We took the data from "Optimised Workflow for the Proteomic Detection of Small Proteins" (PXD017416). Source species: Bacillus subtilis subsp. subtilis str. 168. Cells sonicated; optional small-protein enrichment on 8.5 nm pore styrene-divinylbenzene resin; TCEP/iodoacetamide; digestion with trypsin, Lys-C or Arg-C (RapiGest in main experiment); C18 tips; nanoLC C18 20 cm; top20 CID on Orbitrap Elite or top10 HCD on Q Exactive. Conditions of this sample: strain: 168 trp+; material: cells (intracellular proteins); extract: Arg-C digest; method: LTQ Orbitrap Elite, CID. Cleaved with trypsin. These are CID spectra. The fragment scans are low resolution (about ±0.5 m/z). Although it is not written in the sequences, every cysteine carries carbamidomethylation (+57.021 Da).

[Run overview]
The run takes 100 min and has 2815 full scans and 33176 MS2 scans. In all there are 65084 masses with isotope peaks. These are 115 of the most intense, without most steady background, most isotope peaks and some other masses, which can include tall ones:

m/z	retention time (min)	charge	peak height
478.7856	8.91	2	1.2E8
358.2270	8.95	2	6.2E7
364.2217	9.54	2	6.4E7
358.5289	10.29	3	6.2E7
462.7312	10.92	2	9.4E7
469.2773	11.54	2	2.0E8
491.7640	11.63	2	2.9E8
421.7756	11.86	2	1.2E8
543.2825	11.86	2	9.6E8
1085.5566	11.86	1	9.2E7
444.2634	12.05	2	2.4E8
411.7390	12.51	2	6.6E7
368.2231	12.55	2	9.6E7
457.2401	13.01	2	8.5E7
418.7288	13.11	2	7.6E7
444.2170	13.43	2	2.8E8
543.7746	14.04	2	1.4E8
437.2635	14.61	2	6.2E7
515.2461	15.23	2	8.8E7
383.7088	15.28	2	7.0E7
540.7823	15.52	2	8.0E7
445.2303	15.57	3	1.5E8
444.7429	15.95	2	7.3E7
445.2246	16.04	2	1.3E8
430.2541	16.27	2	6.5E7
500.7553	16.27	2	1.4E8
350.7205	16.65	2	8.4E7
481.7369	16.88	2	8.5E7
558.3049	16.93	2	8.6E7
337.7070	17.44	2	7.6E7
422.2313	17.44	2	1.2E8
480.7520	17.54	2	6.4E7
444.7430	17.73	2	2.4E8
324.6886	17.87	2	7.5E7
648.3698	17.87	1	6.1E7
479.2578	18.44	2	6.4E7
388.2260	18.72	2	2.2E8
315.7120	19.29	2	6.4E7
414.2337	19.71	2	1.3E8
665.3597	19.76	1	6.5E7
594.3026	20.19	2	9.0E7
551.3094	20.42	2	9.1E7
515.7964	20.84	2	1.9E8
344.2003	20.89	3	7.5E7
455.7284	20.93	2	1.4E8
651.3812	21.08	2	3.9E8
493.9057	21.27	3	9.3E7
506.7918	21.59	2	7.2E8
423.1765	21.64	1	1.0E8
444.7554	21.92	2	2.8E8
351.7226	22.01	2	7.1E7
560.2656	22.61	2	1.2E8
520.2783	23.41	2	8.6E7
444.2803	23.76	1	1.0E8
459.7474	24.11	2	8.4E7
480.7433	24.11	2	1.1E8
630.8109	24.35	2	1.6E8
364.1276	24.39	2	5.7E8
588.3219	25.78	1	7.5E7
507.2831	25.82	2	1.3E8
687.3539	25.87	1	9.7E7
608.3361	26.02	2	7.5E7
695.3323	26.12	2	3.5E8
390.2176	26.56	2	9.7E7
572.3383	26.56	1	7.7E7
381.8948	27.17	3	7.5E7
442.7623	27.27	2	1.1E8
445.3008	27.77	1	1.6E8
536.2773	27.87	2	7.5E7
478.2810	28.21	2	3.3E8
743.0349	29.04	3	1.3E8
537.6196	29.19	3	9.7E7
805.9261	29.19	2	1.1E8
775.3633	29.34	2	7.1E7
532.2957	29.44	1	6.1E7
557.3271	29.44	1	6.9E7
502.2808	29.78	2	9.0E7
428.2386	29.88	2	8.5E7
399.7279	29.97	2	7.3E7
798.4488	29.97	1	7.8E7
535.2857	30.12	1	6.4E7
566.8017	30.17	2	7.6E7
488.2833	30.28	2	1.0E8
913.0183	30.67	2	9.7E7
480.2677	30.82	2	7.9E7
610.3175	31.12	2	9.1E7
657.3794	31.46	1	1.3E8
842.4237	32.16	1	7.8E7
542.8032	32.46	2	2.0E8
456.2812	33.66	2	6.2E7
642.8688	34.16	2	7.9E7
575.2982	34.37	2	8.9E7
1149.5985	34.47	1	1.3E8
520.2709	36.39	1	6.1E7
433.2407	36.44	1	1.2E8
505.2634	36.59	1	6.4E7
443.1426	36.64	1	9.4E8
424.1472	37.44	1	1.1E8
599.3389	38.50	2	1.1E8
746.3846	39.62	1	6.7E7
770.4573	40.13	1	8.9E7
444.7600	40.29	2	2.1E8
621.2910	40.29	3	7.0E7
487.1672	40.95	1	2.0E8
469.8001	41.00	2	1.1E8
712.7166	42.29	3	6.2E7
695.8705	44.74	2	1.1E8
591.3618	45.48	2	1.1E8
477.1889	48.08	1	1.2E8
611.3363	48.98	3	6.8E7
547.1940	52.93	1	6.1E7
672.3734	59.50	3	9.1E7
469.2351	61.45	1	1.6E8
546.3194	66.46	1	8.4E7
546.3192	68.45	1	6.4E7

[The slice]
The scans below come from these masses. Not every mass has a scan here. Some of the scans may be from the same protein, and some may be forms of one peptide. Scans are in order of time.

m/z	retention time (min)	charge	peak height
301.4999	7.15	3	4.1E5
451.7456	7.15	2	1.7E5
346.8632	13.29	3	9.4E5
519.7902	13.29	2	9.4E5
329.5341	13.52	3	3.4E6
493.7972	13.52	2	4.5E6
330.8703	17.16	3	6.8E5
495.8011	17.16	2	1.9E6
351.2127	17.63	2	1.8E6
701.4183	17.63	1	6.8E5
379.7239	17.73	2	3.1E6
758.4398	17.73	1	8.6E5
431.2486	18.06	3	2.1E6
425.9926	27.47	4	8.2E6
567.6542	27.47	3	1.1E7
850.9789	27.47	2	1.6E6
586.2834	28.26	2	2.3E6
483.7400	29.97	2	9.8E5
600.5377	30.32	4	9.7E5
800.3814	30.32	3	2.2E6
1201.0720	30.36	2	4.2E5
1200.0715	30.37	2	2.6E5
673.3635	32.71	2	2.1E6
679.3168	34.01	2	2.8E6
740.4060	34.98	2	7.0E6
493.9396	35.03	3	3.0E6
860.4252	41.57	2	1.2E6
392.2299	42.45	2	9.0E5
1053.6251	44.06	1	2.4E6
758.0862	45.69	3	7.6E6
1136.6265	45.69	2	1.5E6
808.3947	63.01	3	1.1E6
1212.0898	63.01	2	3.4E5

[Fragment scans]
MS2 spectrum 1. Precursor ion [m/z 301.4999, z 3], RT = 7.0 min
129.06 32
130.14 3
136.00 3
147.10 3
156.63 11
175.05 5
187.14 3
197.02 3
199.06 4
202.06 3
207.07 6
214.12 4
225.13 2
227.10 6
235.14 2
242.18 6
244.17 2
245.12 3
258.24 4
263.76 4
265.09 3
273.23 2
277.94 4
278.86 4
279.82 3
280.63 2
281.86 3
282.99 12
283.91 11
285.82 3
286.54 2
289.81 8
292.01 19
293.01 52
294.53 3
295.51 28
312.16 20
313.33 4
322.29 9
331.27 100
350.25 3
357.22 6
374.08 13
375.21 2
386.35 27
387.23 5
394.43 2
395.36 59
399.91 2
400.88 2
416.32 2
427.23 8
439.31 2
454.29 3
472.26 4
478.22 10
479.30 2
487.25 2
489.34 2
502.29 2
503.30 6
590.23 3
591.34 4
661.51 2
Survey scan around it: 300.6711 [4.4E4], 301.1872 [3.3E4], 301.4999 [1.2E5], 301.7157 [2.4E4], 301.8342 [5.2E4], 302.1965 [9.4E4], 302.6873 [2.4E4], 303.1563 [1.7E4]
Assignments:
175.05 → y1+
312.16 → y2+
156.63 → y2++
427.23 → y3+
590.23 → y4+
331.27 → y5++
395.36 → y6++
242.18 → b2+
591.34 → b5+
322.29 → y5-H2O++
386.35 → y6-H2O++
136.00 → imm(Y)
Interpretation: LKAYDHR, 99%

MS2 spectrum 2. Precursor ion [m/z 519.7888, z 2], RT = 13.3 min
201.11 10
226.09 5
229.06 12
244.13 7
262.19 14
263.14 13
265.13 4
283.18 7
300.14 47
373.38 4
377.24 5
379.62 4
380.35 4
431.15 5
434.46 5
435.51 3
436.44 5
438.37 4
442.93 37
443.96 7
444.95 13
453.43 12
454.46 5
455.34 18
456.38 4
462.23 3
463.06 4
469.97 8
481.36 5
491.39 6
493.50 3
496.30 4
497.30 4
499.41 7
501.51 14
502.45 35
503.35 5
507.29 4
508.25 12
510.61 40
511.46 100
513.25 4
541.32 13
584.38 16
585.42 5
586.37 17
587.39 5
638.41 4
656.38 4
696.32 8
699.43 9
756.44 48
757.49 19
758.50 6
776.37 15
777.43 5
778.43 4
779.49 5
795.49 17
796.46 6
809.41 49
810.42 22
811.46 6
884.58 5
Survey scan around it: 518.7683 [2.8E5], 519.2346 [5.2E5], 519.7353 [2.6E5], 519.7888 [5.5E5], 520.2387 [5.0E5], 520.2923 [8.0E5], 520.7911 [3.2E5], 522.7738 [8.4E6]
Assignments:
244.13 → y2+
455.34 → y4+
586.37 → y5+
699.43 → y6+
756.44 → y7+
884.58 → y8+
442.93 → y8++
491.39 → y9++
283.18 → b3+
453.43 → b5+
584.38 → b6+
795.49 → b8+
510.61 → parent-H2O++
454.46 → b5+ iso1
456.38 → y4+ iso1
585.42 → b6+ iso1
587.39 → y5+ iso1
757.49 → y7+ iso1
796.46 → b8+ iso1
Interpretation: GPKGLMPNPK, 99%

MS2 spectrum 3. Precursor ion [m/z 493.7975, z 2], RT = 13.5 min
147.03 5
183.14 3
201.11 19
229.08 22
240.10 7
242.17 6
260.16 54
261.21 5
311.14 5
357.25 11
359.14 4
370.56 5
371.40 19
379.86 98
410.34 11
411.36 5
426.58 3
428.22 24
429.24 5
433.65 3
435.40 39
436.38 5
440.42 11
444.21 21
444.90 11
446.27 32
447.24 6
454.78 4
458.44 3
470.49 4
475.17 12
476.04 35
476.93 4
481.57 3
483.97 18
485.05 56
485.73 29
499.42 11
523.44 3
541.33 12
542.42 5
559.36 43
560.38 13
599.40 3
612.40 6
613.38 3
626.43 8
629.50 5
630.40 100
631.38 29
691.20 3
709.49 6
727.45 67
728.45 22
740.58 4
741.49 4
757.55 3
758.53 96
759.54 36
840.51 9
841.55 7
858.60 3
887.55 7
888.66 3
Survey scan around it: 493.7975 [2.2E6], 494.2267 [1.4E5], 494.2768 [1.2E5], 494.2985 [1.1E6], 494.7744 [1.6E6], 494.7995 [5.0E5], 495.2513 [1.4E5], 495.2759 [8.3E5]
Assignments:
147.03 → y1+
260.16 → y2+
446.27 → y4+
559.36 → y5+
630.40 → y6+
758.53 → y7+
379.86 → y7++
887.55 → y8+
444.21 → y8++
229.08 → b2+
357.25 → b3+
428.22 → b4+
541.33 → b5+
727.45 → b7+
840.51 → b8+
242.17 → y2-H2O+
612.40 → y6-H2O+
410.34 → b4-H2O+
709.49 → b7-H2O+
201.11 → a2+
485.05 → parent-H2O++
447.24 → y4+ iso1
560.38 → y5+ iso1
631.38 → y6+ iso1
728.45 → b7+ iso1
759.54 → y7+ iso1
888.66 → y8+ iso1
Interpretation: VEKAIGEIK, 99%

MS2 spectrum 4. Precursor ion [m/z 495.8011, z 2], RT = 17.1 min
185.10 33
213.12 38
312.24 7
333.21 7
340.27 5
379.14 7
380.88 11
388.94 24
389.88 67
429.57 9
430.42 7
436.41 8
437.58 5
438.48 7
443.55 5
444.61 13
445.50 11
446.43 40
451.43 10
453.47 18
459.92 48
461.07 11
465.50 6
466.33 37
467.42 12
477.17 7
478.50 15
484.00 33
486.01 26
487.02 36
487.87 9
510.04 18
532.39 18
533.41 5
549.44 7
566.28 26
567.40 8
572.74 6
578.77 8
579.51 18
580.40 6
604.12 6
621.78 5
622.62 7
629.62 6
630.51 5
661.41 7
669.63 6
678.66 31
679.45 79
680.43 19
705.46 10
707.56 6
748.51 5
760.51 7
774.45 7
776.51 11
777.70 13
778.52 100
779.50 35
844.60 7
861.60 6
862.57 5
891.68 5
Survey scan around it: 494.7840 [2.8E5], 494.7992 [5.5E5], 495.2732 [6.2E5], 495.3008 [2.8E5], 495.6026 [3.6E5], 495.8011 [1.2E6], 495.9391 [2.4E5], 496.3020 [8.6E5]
Assignments:
333.21 → y3+
532.39 → y5+
679.45 → y6+
340.27 → y6++
778.52 → y7+
389.88 → y7++
891.68 → y8+
446.43 → y8++
213.12 → b2+
312.24 → b3+
844.60 → b8+
661.41 → y6-H2O+
760.51 → y7-H2O+
380.88 → y7-H2O++
185.10 → a2+
487.02 → parent-H2O++
533.41 → y5+ iso1
680.43 → y6+ iso1
779.50 → y7+ iso1
Interpretation: VLVFAKGEK, 95%

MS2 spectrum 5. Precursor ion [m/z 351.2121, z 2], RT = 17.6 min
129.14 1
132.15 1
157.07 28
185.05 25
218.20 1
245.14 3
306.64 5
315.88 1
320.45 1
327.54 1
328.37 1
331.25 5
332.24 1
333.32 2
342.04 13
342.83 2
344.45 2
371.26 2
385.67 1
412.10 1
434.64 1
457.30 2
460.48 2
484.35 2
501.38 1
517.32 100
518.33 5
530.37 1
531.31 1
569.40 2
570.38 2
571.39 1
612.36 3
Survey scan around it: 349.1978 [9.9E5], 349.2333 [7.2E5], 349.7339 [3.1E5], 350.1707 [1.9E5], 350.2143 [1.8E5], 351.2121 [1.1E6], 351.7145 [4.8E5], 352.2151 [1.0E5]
Assignments:
331.25 → y3+
517.32 → y5+
185.05 → b2+
157.07 → a2+
342.04 → parent-H2O++
518.33 → y5+ iso1
Interpretation: AIGEIKA, 99%

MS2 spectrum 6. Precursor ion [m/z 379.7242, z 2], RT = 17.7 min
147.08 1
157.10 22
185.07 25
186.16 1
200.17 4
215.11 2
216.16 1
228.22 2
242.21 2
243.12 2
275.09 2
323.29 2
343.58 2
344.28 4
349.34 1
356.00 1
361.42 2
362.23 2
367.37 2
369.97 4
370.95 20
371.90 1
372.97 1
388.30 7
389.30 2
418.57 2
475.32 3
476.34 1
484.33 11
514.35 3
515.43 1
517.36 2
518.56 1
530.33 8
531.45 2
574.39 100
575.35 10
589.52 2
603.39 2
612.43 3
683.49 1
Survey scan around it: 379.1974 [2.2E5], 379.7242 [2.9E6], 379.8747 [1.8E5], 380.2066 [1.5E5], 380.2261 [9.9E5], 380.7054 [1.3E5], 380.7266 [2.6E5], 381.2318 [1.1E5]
Compared with scan 5, this peptide measures about 57.02 Da heavier. Recurring here: scan 5's b2+. Shifted by that mass: that scan's y3+ to 388.30 (y4+ here), y5+ to 574.39 (y6+ here).
Assignments:
275.09 → y3+
388.30 → y4+
517.36 → y5+
574.39 → y6+
344.28 → y7++
185.07 → b2+
242.21 → b3+
484.33 → b5+
612.43 → b6+
157.10 → a2+
370.95 → parent-H2O++
389.30 → y4+ iso1
518.56 → y5+ iso1
575.35 → y6+ iso1
Interpretation: AIGEIKAG, 99%

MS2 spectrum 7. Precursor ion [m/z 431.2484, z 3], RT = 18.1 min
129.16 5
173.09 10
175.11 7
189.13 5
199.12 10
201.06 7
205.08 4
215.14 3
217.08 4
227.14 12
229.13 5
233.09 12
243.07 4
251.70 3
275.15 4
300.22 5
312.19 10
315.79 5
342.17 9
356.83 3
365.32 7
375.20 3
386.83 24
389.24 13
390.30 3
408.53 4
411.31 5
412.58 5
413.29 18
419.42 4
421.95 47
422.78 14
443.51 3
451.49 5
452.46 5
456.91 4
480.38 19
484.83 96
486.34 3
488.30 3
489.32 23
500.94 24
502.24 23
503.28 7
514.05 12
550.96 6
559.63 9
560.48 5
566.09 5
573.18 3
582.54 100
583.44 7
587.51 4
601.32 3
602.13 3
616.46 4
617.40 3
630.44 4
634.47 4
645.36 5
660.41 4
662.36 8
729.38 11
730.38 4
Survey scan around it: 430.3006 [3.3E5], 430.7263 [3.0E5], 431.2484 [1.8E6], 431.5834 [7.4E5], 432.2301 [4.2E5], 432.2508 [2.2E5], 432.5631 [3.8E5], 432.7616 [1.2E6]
Assignments:
175.11 → y1+
389.24 → y3+
630.44 → y5+
500.94 → y9++
582.54 → y10++
662.36 → b6+
559.63 → b10++
342.17 → y6-H2O++
386.83 → y7++ or b7-H2O++
502.24 → y4+ or b4-H2O+
390.30 → y3+ iso1
Interpretation: KYVEAAKLVDR, 99%

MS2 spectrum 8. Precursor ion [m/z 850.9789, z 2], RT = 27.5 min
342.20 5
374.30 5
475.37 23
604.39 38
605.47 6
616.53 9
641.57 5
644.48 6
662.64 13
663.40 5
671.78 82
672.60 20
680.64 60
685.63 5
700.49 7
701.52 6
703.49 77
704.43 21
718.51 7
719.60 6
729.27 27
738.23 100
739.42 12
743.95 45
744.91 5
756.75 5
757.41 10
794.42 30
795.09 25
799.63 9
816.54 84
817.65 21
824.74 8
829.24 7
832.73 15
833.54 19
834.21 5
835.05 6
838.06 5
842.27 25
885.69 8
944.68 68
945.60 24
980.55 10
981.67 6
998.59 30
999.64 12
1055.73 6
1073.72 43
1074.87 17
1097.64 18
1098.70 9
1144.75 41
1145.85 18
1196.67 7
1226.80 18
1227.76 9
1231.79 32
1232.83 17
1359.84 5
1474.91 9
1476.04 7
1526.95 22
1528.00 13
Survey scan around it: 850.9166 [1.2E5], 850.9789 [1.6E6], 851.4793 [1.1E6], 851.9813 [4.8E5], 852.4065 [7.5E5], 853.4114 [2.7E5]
Assignments:
374.30 → y3+
475.37 → y4+
604.39 → y5+
703.49 → y6+
816.54 → y7+
944.68 → y8+
1073.72 → y9+
1144.75 → y10+
1231.79 → y11+
616.53 → y11++
1359.84 → y12+
680.64 → y12++
1474.91 → y13+
738.23 → y13++
794.42 → y14++
342.20 → b3+
757.41 → b7+
885.69 → b8+
998.59 → b9+
1097.64 → b10+
1226.80 → b11+
1526.95 → b14+
799.63 → y7-NH3+
1055.73 → y9-H2O+
980.55 → b9-H2O+
842.27 → parent-H2O++
605.47 → y5+ iso1
704.43 → y6+ iso1
817.65 → y7+ iso1
945.60 → y8+ iso1
999.64 → b9+ iso1
1074.87 → y9+ iso1
1098.70 → b10+ iso1
1145.85 → y10+ iso1
1227.76 → b11+ iso1
1232.83 → y11+ iso1
1476.04 → y13+ iso1
1528.00 → b14+ iso1
Interpretation: ILDQSAEKIVETAKR, 99%

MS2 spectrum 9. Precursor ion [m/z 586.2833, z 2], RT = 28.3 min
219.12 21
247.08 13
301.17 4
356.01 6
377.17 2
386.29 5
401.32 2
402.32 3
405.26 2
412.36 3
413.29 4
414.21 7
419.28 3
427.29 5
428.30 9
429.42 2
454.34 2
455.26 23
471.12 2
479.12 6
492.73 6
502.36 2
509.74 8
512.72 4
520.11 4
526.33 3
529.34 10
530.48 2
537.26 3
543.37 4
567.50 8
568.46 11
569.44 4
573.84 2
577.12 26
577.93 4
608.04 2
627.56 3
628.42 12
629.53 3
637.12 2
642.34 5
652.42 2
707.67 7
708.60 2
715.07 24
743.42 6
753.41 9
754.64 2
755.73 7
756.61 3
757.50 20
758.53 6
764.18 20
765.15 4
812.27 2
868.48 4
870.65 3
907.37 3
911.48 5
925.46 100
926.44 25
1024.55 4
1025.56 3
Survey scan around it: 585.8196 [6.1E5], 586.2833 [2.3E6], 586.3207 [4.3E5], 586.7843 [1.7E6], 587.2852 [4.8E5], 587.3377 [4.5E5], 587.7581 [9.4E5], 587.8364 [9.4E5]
Assignments:
537.26 → y4+
652.42 → y5+
753.41 → y6+
868.48 → y7+
925.46 → y8+
1024.55 → y9+
247.08 → b2+
419.28 → b4+
911.48 → b8+
907.37 → y8-H2O+
401.32 → b4-H2O+
502.36 → b5-H2O+
219.12 → a2+
577.12 → parent-H2O++
926.44 → y8+ iso1
Interpretation: FVGDTDYINK, 99%

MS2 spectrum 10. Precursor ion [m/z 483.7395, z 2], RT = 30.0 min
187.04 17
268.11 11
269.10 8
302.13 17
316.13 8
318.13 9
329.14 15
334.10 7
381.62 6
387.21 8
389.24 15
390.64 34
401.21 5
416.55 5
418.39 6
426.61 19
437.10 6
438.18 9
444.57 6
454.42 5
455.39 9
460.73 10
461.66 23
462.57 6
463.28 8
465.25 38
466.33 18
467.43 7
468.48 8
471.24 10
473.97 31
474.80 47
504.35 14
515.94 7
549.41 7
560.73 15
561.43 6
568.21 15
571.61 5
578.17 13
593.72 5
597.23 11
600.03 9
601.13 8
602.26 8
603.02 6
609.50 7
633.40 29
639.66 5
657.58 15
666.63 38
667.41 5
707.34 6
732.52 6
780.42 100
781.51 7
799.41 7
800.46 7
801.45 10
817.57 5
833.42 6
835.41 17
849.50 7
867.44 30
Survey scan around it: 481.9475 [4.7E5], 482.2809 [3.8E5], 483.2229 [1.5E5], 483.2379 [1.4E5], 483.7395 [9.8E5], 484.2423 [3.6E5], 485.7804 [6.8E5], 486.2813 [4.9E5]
Assignments:
389.24 → y3+
504.35 → y4+
633.40 → y5+
780.42 → y6+
390.64 → y6++
867.44 → y7+
187.04 → b2+
334.10 → b3+
463.28 → b4+
578.17 → b5+
707.34 → b6+
835.41 → b7+
849.50 → y7-H2O+
316.13 → b3-H2O+
474.80 → parent-H2O++
781.51 → y6+ iso1
Interpretation: VSFEDEKL, 99%

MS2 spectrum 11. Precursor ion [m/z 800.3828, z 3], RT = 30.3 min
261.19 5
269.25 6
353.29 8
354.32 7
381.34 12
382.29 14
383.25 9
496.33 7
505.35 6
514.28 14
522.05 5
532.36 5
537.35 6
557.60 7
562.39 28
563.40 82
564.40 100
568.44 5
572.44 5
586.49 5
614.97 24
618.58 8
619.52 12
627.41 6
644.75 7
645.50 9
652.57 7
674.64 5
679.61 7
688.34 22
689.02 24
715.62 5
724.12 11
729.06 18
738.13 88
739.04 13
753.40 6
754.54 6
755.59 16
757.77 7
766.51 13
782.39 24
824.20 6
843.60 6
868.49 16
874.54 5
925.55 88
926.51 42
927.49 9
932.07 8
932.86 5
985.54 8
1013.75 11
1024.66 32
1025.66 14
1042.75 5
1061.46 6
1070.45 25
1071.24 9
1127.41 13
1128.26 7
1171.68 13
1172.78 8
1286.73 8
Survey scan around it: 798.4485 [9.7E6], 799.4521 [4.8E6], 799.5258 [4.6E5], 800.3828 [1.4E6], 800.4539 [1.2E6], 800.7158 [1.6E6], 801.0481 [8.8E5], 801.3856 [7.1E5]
Relative to scan 9, the neutral mass is about 1227.57 Da heavier. Shared peaks include that scan's y4+, y5+, y6+, y7+, y8+ and y9+.
Assignments:
261.19 → y2+
537.35 → y4+
269.25 → y4++
652.57 → y5+
753.40 → y6+
868.49 → y7+
925.55 → y8+
1024.66 → y9+
1171.68 → y10+
586.49 → y10++
1286.73 → y11+
514.28 → b5+
985.54 → b10+
1042.75 → b11+
522.05 → b11++
557.60 → b12++
614.97 → b13++
688.34 → b14++
738.13 → b15++
766.51 → b16++
824.20 → b17++
874.54 → b18++
932.07 → b19++
1013.75 → b20++
1070.45 → b21++
1127.41 → b22++
496.33 → b5-H2O+
729.06 → b15-H2O++
926.51 → y8+ iso1
1025.66 → y9+ iso1
1172.78 → y10+ iso1
Interpretation: GEKAKEAEAAGADFVGDTDYINK, 99%

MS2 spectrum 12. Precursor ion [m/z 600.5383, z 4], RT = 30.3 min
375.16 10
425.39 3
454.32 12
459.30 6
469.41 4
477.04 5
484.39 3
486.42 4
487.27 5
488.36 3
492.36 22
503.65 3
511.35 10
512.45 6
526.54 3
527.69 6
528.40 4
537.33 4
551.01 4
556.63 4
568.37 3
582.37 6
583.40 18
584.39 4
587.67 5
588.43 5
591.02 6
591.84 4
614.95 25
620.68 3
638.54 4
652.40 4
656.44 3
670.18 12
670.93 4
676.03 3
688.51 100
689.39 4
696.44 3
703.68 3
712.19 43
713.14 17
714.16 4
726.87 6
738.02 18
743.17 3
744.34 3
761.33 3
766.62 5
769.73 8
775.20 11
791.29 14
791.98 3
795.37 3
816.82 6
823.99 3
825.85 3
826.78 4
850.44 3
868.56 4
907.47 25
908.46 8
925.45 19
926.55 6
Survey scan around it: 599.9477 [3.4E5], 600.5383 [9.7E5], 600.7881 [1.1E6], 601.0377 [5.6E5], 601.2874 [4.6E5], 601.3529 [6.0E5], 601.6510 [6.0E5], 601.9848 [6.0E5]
The same neutral mass as scan 11, at another charge and at about the same time. The peaks in common include scan 11's b13++, b14++, b15++, y4+, y5+ and y8+.
Assignments:
537.33 → y4+
652.40 → y5+
925.45 → y8+
614.95 → b13++
688.51 → b14++
738.02 → b15++
492.36 → b15+++
511.35 → b16+++
583.40 → b18+++
907.47 → y8-H2O+
908.46 → y8-H2O+ iso1
926.55 → y8+ iso1
Interpretation: GEKAKEAEAAGADFVGDTDYINK, 90%

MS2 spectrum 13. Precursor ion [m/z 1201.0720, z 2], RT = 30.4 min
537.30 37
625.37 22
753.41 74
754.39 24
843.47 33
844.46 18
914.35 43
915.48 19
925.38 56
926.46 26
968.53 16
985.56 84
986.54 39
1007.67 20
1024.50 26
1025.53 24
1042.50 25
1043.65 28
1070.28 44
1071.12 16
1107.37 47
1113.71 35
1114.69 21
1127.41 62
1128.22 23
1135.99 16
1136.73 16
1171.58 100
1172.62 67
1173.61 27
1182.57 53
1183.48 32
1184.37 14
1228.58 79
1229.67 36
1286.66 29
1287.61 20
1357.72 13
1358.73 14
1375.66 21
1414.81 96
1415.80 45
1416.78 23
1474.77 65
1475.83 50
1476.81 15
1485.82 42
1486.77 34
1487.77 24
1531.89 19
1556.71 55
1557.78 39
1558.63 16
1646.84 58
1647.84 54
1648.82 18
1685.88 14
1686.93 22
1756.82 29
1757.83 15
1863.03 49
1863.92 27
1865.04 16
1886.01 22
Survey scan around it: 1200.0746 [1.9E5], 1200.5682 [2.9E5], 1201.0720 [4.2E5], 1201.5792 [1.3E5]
Assignments:
537.30 → y4+
753.41 → y6+
925.38 → y8+
1024.50 → y9+
1171.58 → y10+
1286.66 → y11+
1357.72 → y12+
1414.81 → y13+
1485.82 → y14+
1556.71 → y15+
1685.88 → y16+
1756.82 → y17+
1886.01 → y18+
1007.67 → y19++
1107.37 → y21++
843.47 → b8+
914.35 → b9+
985.56 → b10+
1042.50 → b11+
1113.71 → b12+
1228.58 → b13+
1375.66 → b14+
1474.77 → b15+
1531.89 → b16+
1646.84 → b17+
1863.03 → b19+
1070.28 → b21++
625.37 → b6-H2O+
968.53 → b10-NH3+
1358.73 → b14-NH3+
754.39 → y6+ iso1
844.46 → b8+ iso1
915.48 → b9+ iso1
926.46 → y8+ iso1
986.54 → b10+ iso1
1114.69 → b12+ iso1
1172.62 → y10+ iso1
1229.67 → b13+ iso1
1287.61 → y11+ iso1
1415.80 → y13+ iso1
1475.83 → b15+ iso1
1486.77 → y14+ iso1
1557.78 → y15+ iso1
1647.84 → b17+ iso1
1757.83 → y17+ iso1
1863.92 → b19+ iso1
Interpretation: GEKAKEAEAAGADFVGDTDYINK with an M+2 precursor, 98%

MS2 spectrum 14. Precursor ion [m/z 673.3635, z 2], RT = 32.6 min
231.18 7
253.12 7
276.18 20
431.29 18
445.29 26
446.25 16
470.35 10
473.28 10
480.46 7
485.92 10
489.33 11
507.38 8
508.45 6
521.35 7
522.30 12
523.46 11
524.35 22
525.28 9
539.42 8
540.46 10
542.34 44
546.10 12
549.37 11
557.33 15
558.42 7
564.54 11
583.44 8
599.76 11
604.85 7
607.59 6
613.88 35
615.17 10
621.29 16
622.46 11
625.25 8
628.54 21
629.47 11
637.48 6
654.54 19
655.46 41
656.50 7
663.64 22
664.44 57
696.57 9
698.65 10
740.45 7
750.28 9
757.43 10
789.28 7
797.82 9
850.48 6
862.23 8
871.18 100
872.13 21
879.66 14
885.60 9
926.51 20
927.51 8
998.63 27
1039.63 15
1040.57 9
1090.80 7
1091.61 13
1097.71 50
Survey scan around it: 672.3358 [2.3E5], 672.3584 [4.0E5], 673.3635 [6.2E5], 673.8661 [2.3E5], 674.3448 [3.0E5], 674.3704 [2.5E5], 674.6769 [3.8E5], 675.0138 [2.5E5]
Against scan 8, the neutral mass is about 355.23 Da lighter. Recurring here: scan 8's b7+, b8+, b9+ and b10+.
Assignments:
470.35 → b4+
557.33 → b5+
628.54 → b6+
757.43 → b7+
885.60 → b8+
998.63 → b9+
1097.71 → b10+
613.88 → b11++
231.18 → y2-H2O+
539.42 → b5-H2O+
740.45 → b7-NH3+
664.44 → parent-H2O++
558.42 → b5+ iso1
629.47 → b6+ iso1
Interpretation: ILDQSAEKIVET, 99%

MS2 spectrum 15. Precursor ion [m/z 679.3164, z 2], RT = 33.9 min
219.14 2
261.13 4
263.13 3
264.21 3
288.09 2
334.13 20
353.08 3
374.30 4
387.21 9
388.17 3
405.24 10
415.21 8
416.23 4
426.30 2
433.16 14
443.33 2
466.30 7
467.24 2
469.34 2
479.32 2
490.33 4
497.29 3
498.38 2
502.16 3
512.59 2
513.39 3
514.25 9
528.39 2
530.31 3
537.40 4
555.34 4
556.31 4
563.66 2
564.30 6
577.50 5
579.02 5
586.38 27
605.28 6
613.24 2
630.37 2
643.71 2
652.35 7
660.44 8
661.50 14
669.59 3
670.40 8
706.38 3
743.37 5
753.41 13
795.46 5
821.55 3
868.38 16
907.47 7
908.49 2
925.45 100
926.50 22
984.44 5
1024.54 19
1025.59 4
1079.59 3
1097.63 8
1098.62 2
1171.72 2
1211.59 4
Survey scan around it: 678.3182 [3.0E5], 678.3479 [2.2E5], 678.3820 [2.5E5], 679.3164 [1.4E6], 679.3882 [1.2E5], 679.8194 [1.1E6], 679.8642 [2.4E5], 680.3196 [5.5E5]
Against scan 9, this peptide measures about 186.07 Da heavier. Recurring here: scan 9's y4+, y5+, y6+, y7+, y8+ and y9+. Moved by the same mass: scan 9's b2+ to 433.16 (b4+ here), b4+ to 605.28 (b6+ here), b8+ to 1097.63 (b10+ here).
Assignments:
261.13 → y2+
374.30 → y3+
537.40 → y4+
652.35 → y5+
753.41 → y6+
868.38 → y7+
925.45 → y8+
1024.54 → y9+
1171.72 → y10+
586.38 → y10++
334.13 → b3+
433.16 → b4+
490.33 → b5+
605.28 → b6+
706.38 → b7+
984.44 → b9+
1097.63 → b10+
1211.59 → b11+
907.47 → y8-H2O+
415.21 → b4-H2O+
1079.59 → b10-H2O+
405.24 → a4+
670.40 → parent-H2O++
926.50 → y8+ iso1
1025.59 → y9+ iso1
1098.62 → b10+ iso1
Interpretation: ADFVGDTDYINK, 99%

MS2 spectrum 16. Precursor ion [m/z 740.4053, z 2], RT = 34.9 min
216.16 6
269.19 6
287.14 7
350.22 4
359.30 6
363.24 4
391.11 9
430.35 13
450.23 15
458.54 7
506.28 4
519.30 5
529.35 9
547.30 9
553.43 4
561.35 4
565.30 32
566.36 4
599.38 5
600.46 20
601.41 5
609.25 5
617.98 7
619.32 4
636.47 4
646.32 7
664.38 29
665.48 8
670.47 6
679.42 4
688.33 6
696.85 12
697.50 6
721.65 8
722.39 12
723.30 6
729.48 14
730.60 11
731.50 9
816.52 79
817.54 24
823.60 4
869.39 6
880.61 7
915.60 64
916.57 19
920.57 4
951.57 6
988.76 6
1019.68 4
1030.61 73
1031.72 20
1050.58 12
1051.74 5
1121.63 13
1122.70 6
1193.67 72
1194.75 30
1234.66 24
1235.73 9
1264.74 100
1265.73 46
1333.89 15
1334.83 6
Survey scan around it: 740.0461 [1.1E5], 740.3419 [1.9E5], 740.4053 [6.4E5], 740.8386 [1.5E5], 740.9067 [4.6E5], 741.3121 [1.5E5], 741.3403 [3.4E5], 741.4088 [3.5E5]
Assignments:
359.30 → y3+
430.35 → y4+
529.35 → y5+
600.46 → y6+
729.48 → y7+
816.52 → y8+
915.60 → y9+
458.54 → y9++
1030.61 → y10+
1193.67 → y11+
1264.74 → y12+
696.85 → y13++
216.16 → b2+
287.14 → b3+
450.23 → b4+
565.30 → b5+
664.38 → b6+
951.57 → b9+
1050.58 → b10+
1121.63 → b11+
561.35 → b11++
1234.66 → b12+
1333.89 → b13+
269.19 → b3-H2O+
547.30 → b5-H2O+
646.32 → b6-H2O+
636.47 → a6+
566.36 → b5+ iso1
601.41 → y6+ iso1
665.48 → b6+ iso1
817.54 → y8+ iso1
916.57 → y9+ iso1
1031.72 → y10+ iso1
1051.74 → b10+ iso1
1122.70 → b11+ iso1
1194.75 → y11+ iso1
1235.73 → b12+ iso1
1265.73 → y12+ iso1
1334.83 → b13+ iso1
Interpretation: SKAYDVSEAVALVK, 99%

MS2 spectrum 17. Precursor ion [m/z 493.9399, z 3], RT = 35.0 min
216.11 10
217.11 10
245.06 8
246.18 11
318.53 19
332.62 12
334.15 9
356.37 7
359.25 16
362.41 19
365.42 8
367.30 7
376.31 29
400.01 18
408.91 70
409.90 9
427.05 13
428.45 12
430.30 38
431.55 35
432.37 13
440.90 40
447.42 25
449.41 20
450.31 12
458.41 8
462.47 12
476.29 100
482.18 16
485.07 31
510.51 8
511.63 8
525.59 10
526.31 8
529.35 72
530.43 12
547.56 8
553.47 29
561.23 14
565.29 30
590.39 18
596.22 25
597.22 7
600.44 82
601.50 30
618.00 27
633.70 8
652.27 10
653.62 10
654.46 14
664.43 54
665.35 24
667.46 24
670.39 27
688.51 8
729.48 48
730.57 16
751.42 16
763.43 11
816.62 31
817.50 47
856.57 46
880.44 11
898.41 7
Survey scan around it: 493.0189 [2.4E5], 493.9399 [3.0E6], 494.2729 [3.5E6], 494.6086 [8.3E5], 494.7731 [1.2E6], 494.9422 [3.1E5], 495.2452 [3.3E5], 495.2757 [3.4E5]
Same neutral mass as scan 16, at another charge and at about the same time. Recurring here: scan 16's b11++, y3+, y4+, y5+, y6+, y7+, y8+ and y9++.
Assignments:
246.18 → y2+
359.25 → y3+
430.30 → y4+
529.35 → y5+
600.44 → y6+
729.48 → y7+
365.42 → y7++
816.62 → y8+
408.91 → y8++
458.41 → y9++
216.11 → b2+
565.29 → b5+
664.43 → b6+
751.42 → b7+
376.31 → b7++
880.44 → b8+
440.90 → b8++
476.29 → b9++
561.23 → b11++
618.00 → b12++
667.46 → b13++
356.37 → y7-H2O++
367.30 → b7-H2O++
530.43 → y5+ iso1
601.50 → y6+ iso1
665.35 → b6+ iso1
730.57 → y7+ iso1
Interpretation: SKAYDVSEAVALVK, 99%

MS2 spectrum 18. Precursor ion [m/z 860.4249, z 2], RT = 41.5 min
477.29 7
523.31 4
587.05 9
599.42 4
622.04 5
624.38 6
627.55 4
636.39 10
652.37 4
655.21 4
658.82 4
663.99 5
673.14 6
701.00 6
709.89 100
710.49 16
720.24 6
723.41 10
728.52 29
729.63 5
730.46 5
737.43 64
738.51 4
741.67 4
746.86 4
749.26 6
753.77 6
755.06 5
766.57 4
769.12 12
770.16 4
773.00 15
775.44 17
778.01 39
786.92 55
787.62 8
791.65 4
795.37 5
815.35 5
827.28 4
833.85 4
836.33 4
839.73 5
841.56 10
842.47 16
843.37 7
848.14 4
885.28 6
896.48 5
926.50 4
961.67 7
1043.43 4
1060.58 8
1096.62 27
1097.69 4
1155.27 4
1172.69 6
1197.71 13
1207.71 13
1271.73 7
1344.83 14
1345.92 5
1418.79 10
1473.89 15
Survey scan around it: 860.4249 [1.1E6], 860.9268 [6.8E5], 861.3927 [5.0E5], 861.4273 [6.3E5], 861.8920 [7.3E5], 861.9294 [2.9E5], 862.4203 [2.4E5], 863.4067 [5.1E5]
Assignments:
523.31 → y4+
624.38 → y5+
723.41 → y6+
1207.71 → y11+
1418.79 → y13+
709.89 → y13++
775.44 → y14++
738.51 → b7+
896.48 → b9+
1096.62 → b11+
1197.71 → b12+
1344.83 → b13+
1473.89 → b14+
737.43 → b14++
786.92 → b15++
778.01 → b15-H2O++
710.49 → a7+
1097.69 → b11+ iso1
1345.92 → b13+ iso1
Interpretation: GLMPNPKTGTVTFEVE, 90%

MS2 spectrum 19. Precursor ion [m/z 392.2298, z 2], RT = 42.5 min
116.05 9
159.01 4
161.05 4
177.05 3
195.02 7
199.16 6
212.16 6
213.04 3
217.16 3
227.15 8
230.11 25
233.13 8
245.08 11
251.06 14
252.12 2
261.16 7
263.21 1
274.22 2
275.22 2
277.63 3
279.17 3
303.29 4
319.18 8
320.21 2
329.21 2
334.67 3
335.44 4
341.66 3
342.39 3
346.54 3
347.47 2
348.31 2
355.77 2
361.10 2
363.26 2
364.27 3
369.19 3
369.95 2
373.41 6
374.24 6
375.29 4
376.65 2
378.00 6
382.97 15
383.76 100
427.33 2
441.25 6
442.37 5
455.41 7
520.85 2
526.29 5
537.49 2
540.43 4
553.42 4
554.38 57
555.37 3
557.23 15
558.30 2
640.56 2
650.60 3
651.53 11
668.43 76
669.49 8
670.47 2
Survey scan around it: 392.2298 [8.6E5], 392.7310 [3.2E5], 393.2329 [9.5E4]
Assignments:
116.05 → y1+
230.11 → y2+
329.21 → y3+
557.23 → y5+
227.15 → b2+
455.41 → b4+
554.38 → b5+
668.43 → b6+
651.53 → b6-NH3+
199.16 → a2+
427.33 → a4+
555.37 → b5+ iso1
558.30 → y5+ iso1
669.49 → b6+ iso1
Interpretation: LIDIVNP, 99%

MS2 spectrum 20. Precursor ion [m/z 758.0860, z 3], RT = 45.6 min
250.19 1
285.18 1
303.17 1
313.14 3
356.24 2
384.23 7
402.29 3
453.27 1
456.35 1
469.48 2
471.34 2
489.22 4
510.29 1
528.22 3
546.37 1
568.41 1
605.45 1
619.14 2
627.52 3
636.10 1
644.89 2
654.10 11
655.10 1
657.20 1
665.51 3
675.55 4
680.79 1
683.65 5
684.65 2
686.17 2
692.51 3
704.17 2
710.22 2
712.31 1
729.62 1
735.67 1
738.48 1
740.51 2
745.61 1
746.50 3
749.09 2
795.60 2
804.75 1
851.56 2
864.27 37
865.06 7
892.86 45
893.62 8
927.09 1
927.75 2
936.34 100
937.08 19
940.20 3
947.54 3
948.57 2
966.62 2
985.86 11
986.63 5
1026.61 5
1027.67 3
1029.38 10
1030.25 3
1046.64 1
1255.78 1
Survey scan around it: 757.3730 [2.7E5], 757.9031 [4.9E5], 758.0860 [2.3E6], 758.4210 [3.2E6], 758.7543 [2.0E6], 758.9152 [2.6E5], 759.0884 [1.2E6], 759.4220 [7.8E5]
Assignments:
665.51 → y5+
654.10 → y11++
864.27 → y15++
892.86 → y16++
936.34 → y17++
985.86 → y18++
1029.38 → y19++
402.29 → b5+
489.22 → b6+
528.22 → b7-H2O+
Interpretation: SGASVSGPIPLPTEKSVYTILR, 99%

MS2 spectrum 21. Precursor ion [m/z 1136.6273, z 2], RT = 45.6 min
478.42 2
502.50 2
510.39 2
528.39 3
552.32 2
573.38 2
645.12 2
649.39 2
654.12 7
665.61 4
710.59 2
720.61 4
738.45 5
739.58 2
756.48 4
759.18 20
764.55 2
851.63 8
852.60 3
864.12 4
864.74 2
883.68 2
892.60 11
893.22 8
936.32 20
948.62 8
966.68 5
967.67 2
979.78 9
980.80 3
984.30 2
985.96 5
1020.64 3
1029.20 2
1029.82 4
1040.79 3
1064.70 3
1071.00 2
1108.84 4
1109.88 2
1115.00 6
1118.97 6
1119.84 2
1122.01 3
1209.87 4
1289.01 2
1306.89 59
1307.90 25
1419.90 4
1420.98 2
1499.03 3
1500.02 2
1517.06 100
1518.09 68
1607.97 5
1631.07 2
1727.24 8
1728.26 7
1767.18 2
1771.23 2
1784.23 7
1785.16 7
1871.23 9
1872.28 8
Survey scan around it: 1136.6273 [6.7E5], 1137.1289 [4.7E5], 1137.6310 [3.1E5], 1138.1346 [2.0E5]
Same neutral mass as scan 20, in a different charge state and at about the same time. The peaks in common include that scan's y5+, y11++, y15++, y16++, y17++, y18++ and y19++.
Assignments:
502.50 → y4+
665.61 → y5+
764.55 → y6+
851.63 → y7+
979.78 → y8+
1108.84 → y9+
1209.87 → y10+
1306.89 → y11+
654.12 → y11++
1419.90 → y12+
1517.06 → y13+
759.18 → y13++
1727.24 → y15+
864.12 → y15++
1784.23 → y16+
892.60 → y16++
1871.23 → y17+
936.32 → y17++
985.96 → y18++
1029.20 → y19++
1064.70 → y20++
756.48 → b9+
966.68 → b11+
1607.97 → b17+
1289.01 → y11-H2O+
1499.03 → y13-H2O+
1767.18 → y16-NH3+
528.39 → b7-H2O+
738.45 → b9-H2O+
948.62 → b11-H2O+
852.60 → y7+ iso1
967.67 → b11+ iso1
980.80 → y8+ iso1
1109.88 → y9+ iso1
1307.90 → y11+ iso1
1420.98 → y12+ iso1
1518.09 → y13+ iso1
1728.26 → y15+ iso1
1785.16 → y16+ iso1
Interpretation: SGASVSGPIPLPTEKSVYTILR, 99%

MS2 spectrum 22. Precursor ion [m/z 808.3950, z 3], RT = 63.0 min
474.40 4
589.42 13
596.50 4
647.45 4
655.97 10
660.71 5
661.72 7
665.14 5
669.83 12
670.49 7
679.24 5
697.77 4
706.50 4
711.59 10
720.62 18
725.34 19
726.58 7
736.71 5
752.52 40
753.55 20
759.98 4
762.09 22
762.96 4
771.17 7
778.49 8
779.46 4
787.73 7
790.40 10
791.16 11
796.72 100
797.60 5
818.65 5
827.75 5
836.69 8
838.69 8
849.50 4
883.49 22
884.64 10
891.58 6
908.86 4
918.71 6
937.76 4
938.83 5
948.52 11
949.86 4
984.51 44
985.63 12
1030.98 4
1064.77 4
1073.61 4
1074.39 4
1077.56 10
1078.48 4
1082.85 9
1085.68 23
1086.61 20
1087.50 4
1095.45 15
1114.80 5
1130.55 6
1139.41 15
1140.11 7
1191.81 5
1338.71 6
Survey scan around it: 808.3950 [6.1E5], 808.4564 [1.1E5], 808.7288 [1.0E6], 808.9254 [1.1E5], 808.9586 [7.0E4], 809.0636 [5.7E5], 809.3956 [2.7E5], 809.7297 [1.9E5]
Assignments:
474.40 → y4+
589.42 → y5+
752.52 → y6+
883.49 → y7+
984.51 → y8+
1085.68 → y9+
1095.45 → y18++
849.50 → b7+
948.52 → b8+
1077.56 → b9+
596.50 → b10++
1338.71 → b11+
669.83 → b11++
720.62 → b12++
1082.85 → b18++
1139.41 → b19++
711.59 → b12-H2O++
762.09 → b13-H2O++
753.55 → y6+ iso1
884.64 → y7+ iso1
985.63 → y8+ iso1
1078.48 → b9+ iso1
1086.61 → y9+ iso1
Interpretation: SFEDEKLVENFTTMYDTILK, 99%

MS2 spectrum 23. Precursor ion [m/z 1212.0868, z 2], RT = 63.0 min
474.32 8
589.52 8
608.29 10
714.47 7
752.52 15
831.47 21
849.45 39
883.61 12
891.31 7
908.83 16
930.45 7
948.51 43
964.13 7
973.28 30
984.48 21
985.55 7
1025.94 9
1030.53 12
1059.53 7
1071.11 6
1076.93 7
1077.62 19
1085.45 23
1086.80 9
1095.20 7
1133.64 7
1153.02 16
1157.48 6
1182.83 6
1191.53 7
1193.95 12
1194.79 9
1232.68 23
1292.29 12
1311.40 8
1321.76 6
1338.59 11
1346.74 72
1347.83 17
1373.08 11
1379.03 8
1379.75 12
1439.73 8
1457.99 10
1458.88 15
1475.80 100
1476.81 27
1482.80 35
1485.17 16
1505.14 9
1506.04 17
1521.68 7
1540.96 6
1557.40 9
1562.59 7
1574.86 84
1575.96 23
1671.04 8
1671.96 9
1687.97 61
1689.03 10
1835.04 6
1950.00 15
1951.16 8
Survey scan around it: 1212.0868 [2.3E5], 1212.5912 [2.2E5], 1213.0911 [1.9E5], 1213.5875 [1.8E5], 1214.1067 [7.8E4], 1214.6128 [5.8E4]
The same neutral mass as scan 22, in a different charge state and at about the same time. Shared peaks include that scan's b9+, b11+, y4+, y5+, y6+, y7+, y8+ and y18++.
Assignments:
474.32 → y4+
589.52 → y5+
752.52 → y6+
883.61 → y7+
984.48 → y8+
1232.68 → y10+
1346.74 → y11+
1475.80 → y12+
1574.86 → y13+
1687.97 → y14+
908.83 → y15++
973.28 → y16++
1030.53 → y17++
1095.20 → y18++
608.29 → b5+
849.45 → b7+
948.51 → b8+
1077.62 → b9+
1191.53 → b10+
1338.59 → b11+
1439.73 → b12+
1540.96 → b13+
1671.96 → b14+
1835.04 → b15+
1950.00 → b16+
1025.94 → b17++
1671.04 → y14-NH3+
964.13 → y16-H2O++
831.47 → b7-H2O+
930.45 → b8-H2O+
1059.53 → b9-H2O+
1321.76 → b11-NH3+
985.55 → y8+ iso1
1347.83 → y11+ iso1
1476.81 → y12+ iso1
1575.96 → y13+ iso1
1689.03 → y14+ iso1
1951.16 → b16+ iso1
Interpretation: SFEDEKLVENFTTMYDTILK, 99%

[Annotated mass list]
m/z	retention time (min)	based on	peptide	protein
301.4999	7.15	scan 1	LKAYDHR	rpsJ
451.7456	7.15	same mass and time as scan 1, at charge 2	LKAYDHR	rpsJ
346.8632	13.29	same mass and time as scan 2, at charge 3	GPKGLMPNPK	rplA
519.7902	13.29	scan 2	GPKGLMPNPK	rplA
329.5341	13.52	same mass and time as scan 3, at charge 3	VEKAIGEIK	rplA
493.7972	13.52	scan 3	VEKAIGEIK	rplA
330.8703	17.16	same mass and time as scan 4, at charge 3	VLVFAKGEK	rplA
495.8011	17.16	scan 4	VLVFAKGEK	rplA
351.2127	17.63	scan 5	AIGEIKA	rplA
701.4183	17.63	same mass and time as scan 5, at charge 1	AIGEIKA	rplA
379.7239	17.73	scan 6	AIGEIKAG	rplA
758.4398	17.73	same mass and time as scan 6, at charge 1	AIGEIKAG	rplA
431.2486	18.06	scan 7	KYVEAAKLVDR	rplA
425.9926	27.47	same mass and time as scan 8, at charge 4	ILDQSAEKIVETAKR	rpsJ
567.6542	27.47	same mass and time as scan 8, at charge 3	ILDQSAEKIVETAKR	rpsJ
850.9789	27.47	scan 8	ILDQSAEKIVETAKR	rpsJ
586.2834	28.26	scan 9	FVGDTDYINK	rplA
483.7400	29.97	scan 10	VSFEDEKL	rplA
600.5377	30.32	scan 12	GEKAKEAEAAGADFVGDTDYINK	rplA
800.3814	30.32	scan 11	GEKAKEAEAAGADFVGDTDYINK	rplA
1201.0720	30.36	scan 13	GEKAKEAEAAGADFVGDTDYINK with an M+2 precursor	rplA
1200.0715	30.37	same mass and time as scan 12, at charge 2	GEKAKEAEAAGADFVGDTDYINK	rplA
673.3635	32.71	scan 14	ILDQSAEKIVET	rpsJ
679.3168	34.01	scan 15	ADFVGDTDYINK	rplA
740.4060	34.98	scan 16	SKAYDVSEAVALVK	rplA
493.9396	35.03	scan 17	SKAYDVSEAVALVK	rplA
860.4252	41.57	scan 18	GLMPNPKTGTVTFEVE	rplA
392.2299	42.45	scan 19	LIDIVNP	rpsJ
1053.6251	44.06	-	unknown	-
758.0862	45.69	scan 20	SGASVSGPIPLPTEKSVYTILR	rpsJ
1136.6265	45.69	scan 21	SGASVSGPIPLPTEKSVYTILR	rpsJ
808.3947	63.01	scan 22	SFEDEKLVENFTTMYDTILK	rplA
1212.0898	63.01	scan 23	SFEDEKLVENFTTMYDTILK	rplA

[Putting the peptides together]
- Scans 1, 8, 14, 19, 20 and 21: 5 peptides of Small ribosomal subunit protein uS10 (rpsJ, P21471). These scans cover residues 10-53 and 73-79 of its 102 residues.
- Scans 2, 3, 4, 5, 6, 7, 9, 10, 11, 12, 13, 15, 16, 17, 18, 22 and 23: 13 peptides of Large ribosomal subunit protein uL1 (rplA, Q06797). These scans cover residues 7-31, 75-103, 132-159 and 178-198 of its 232 residues.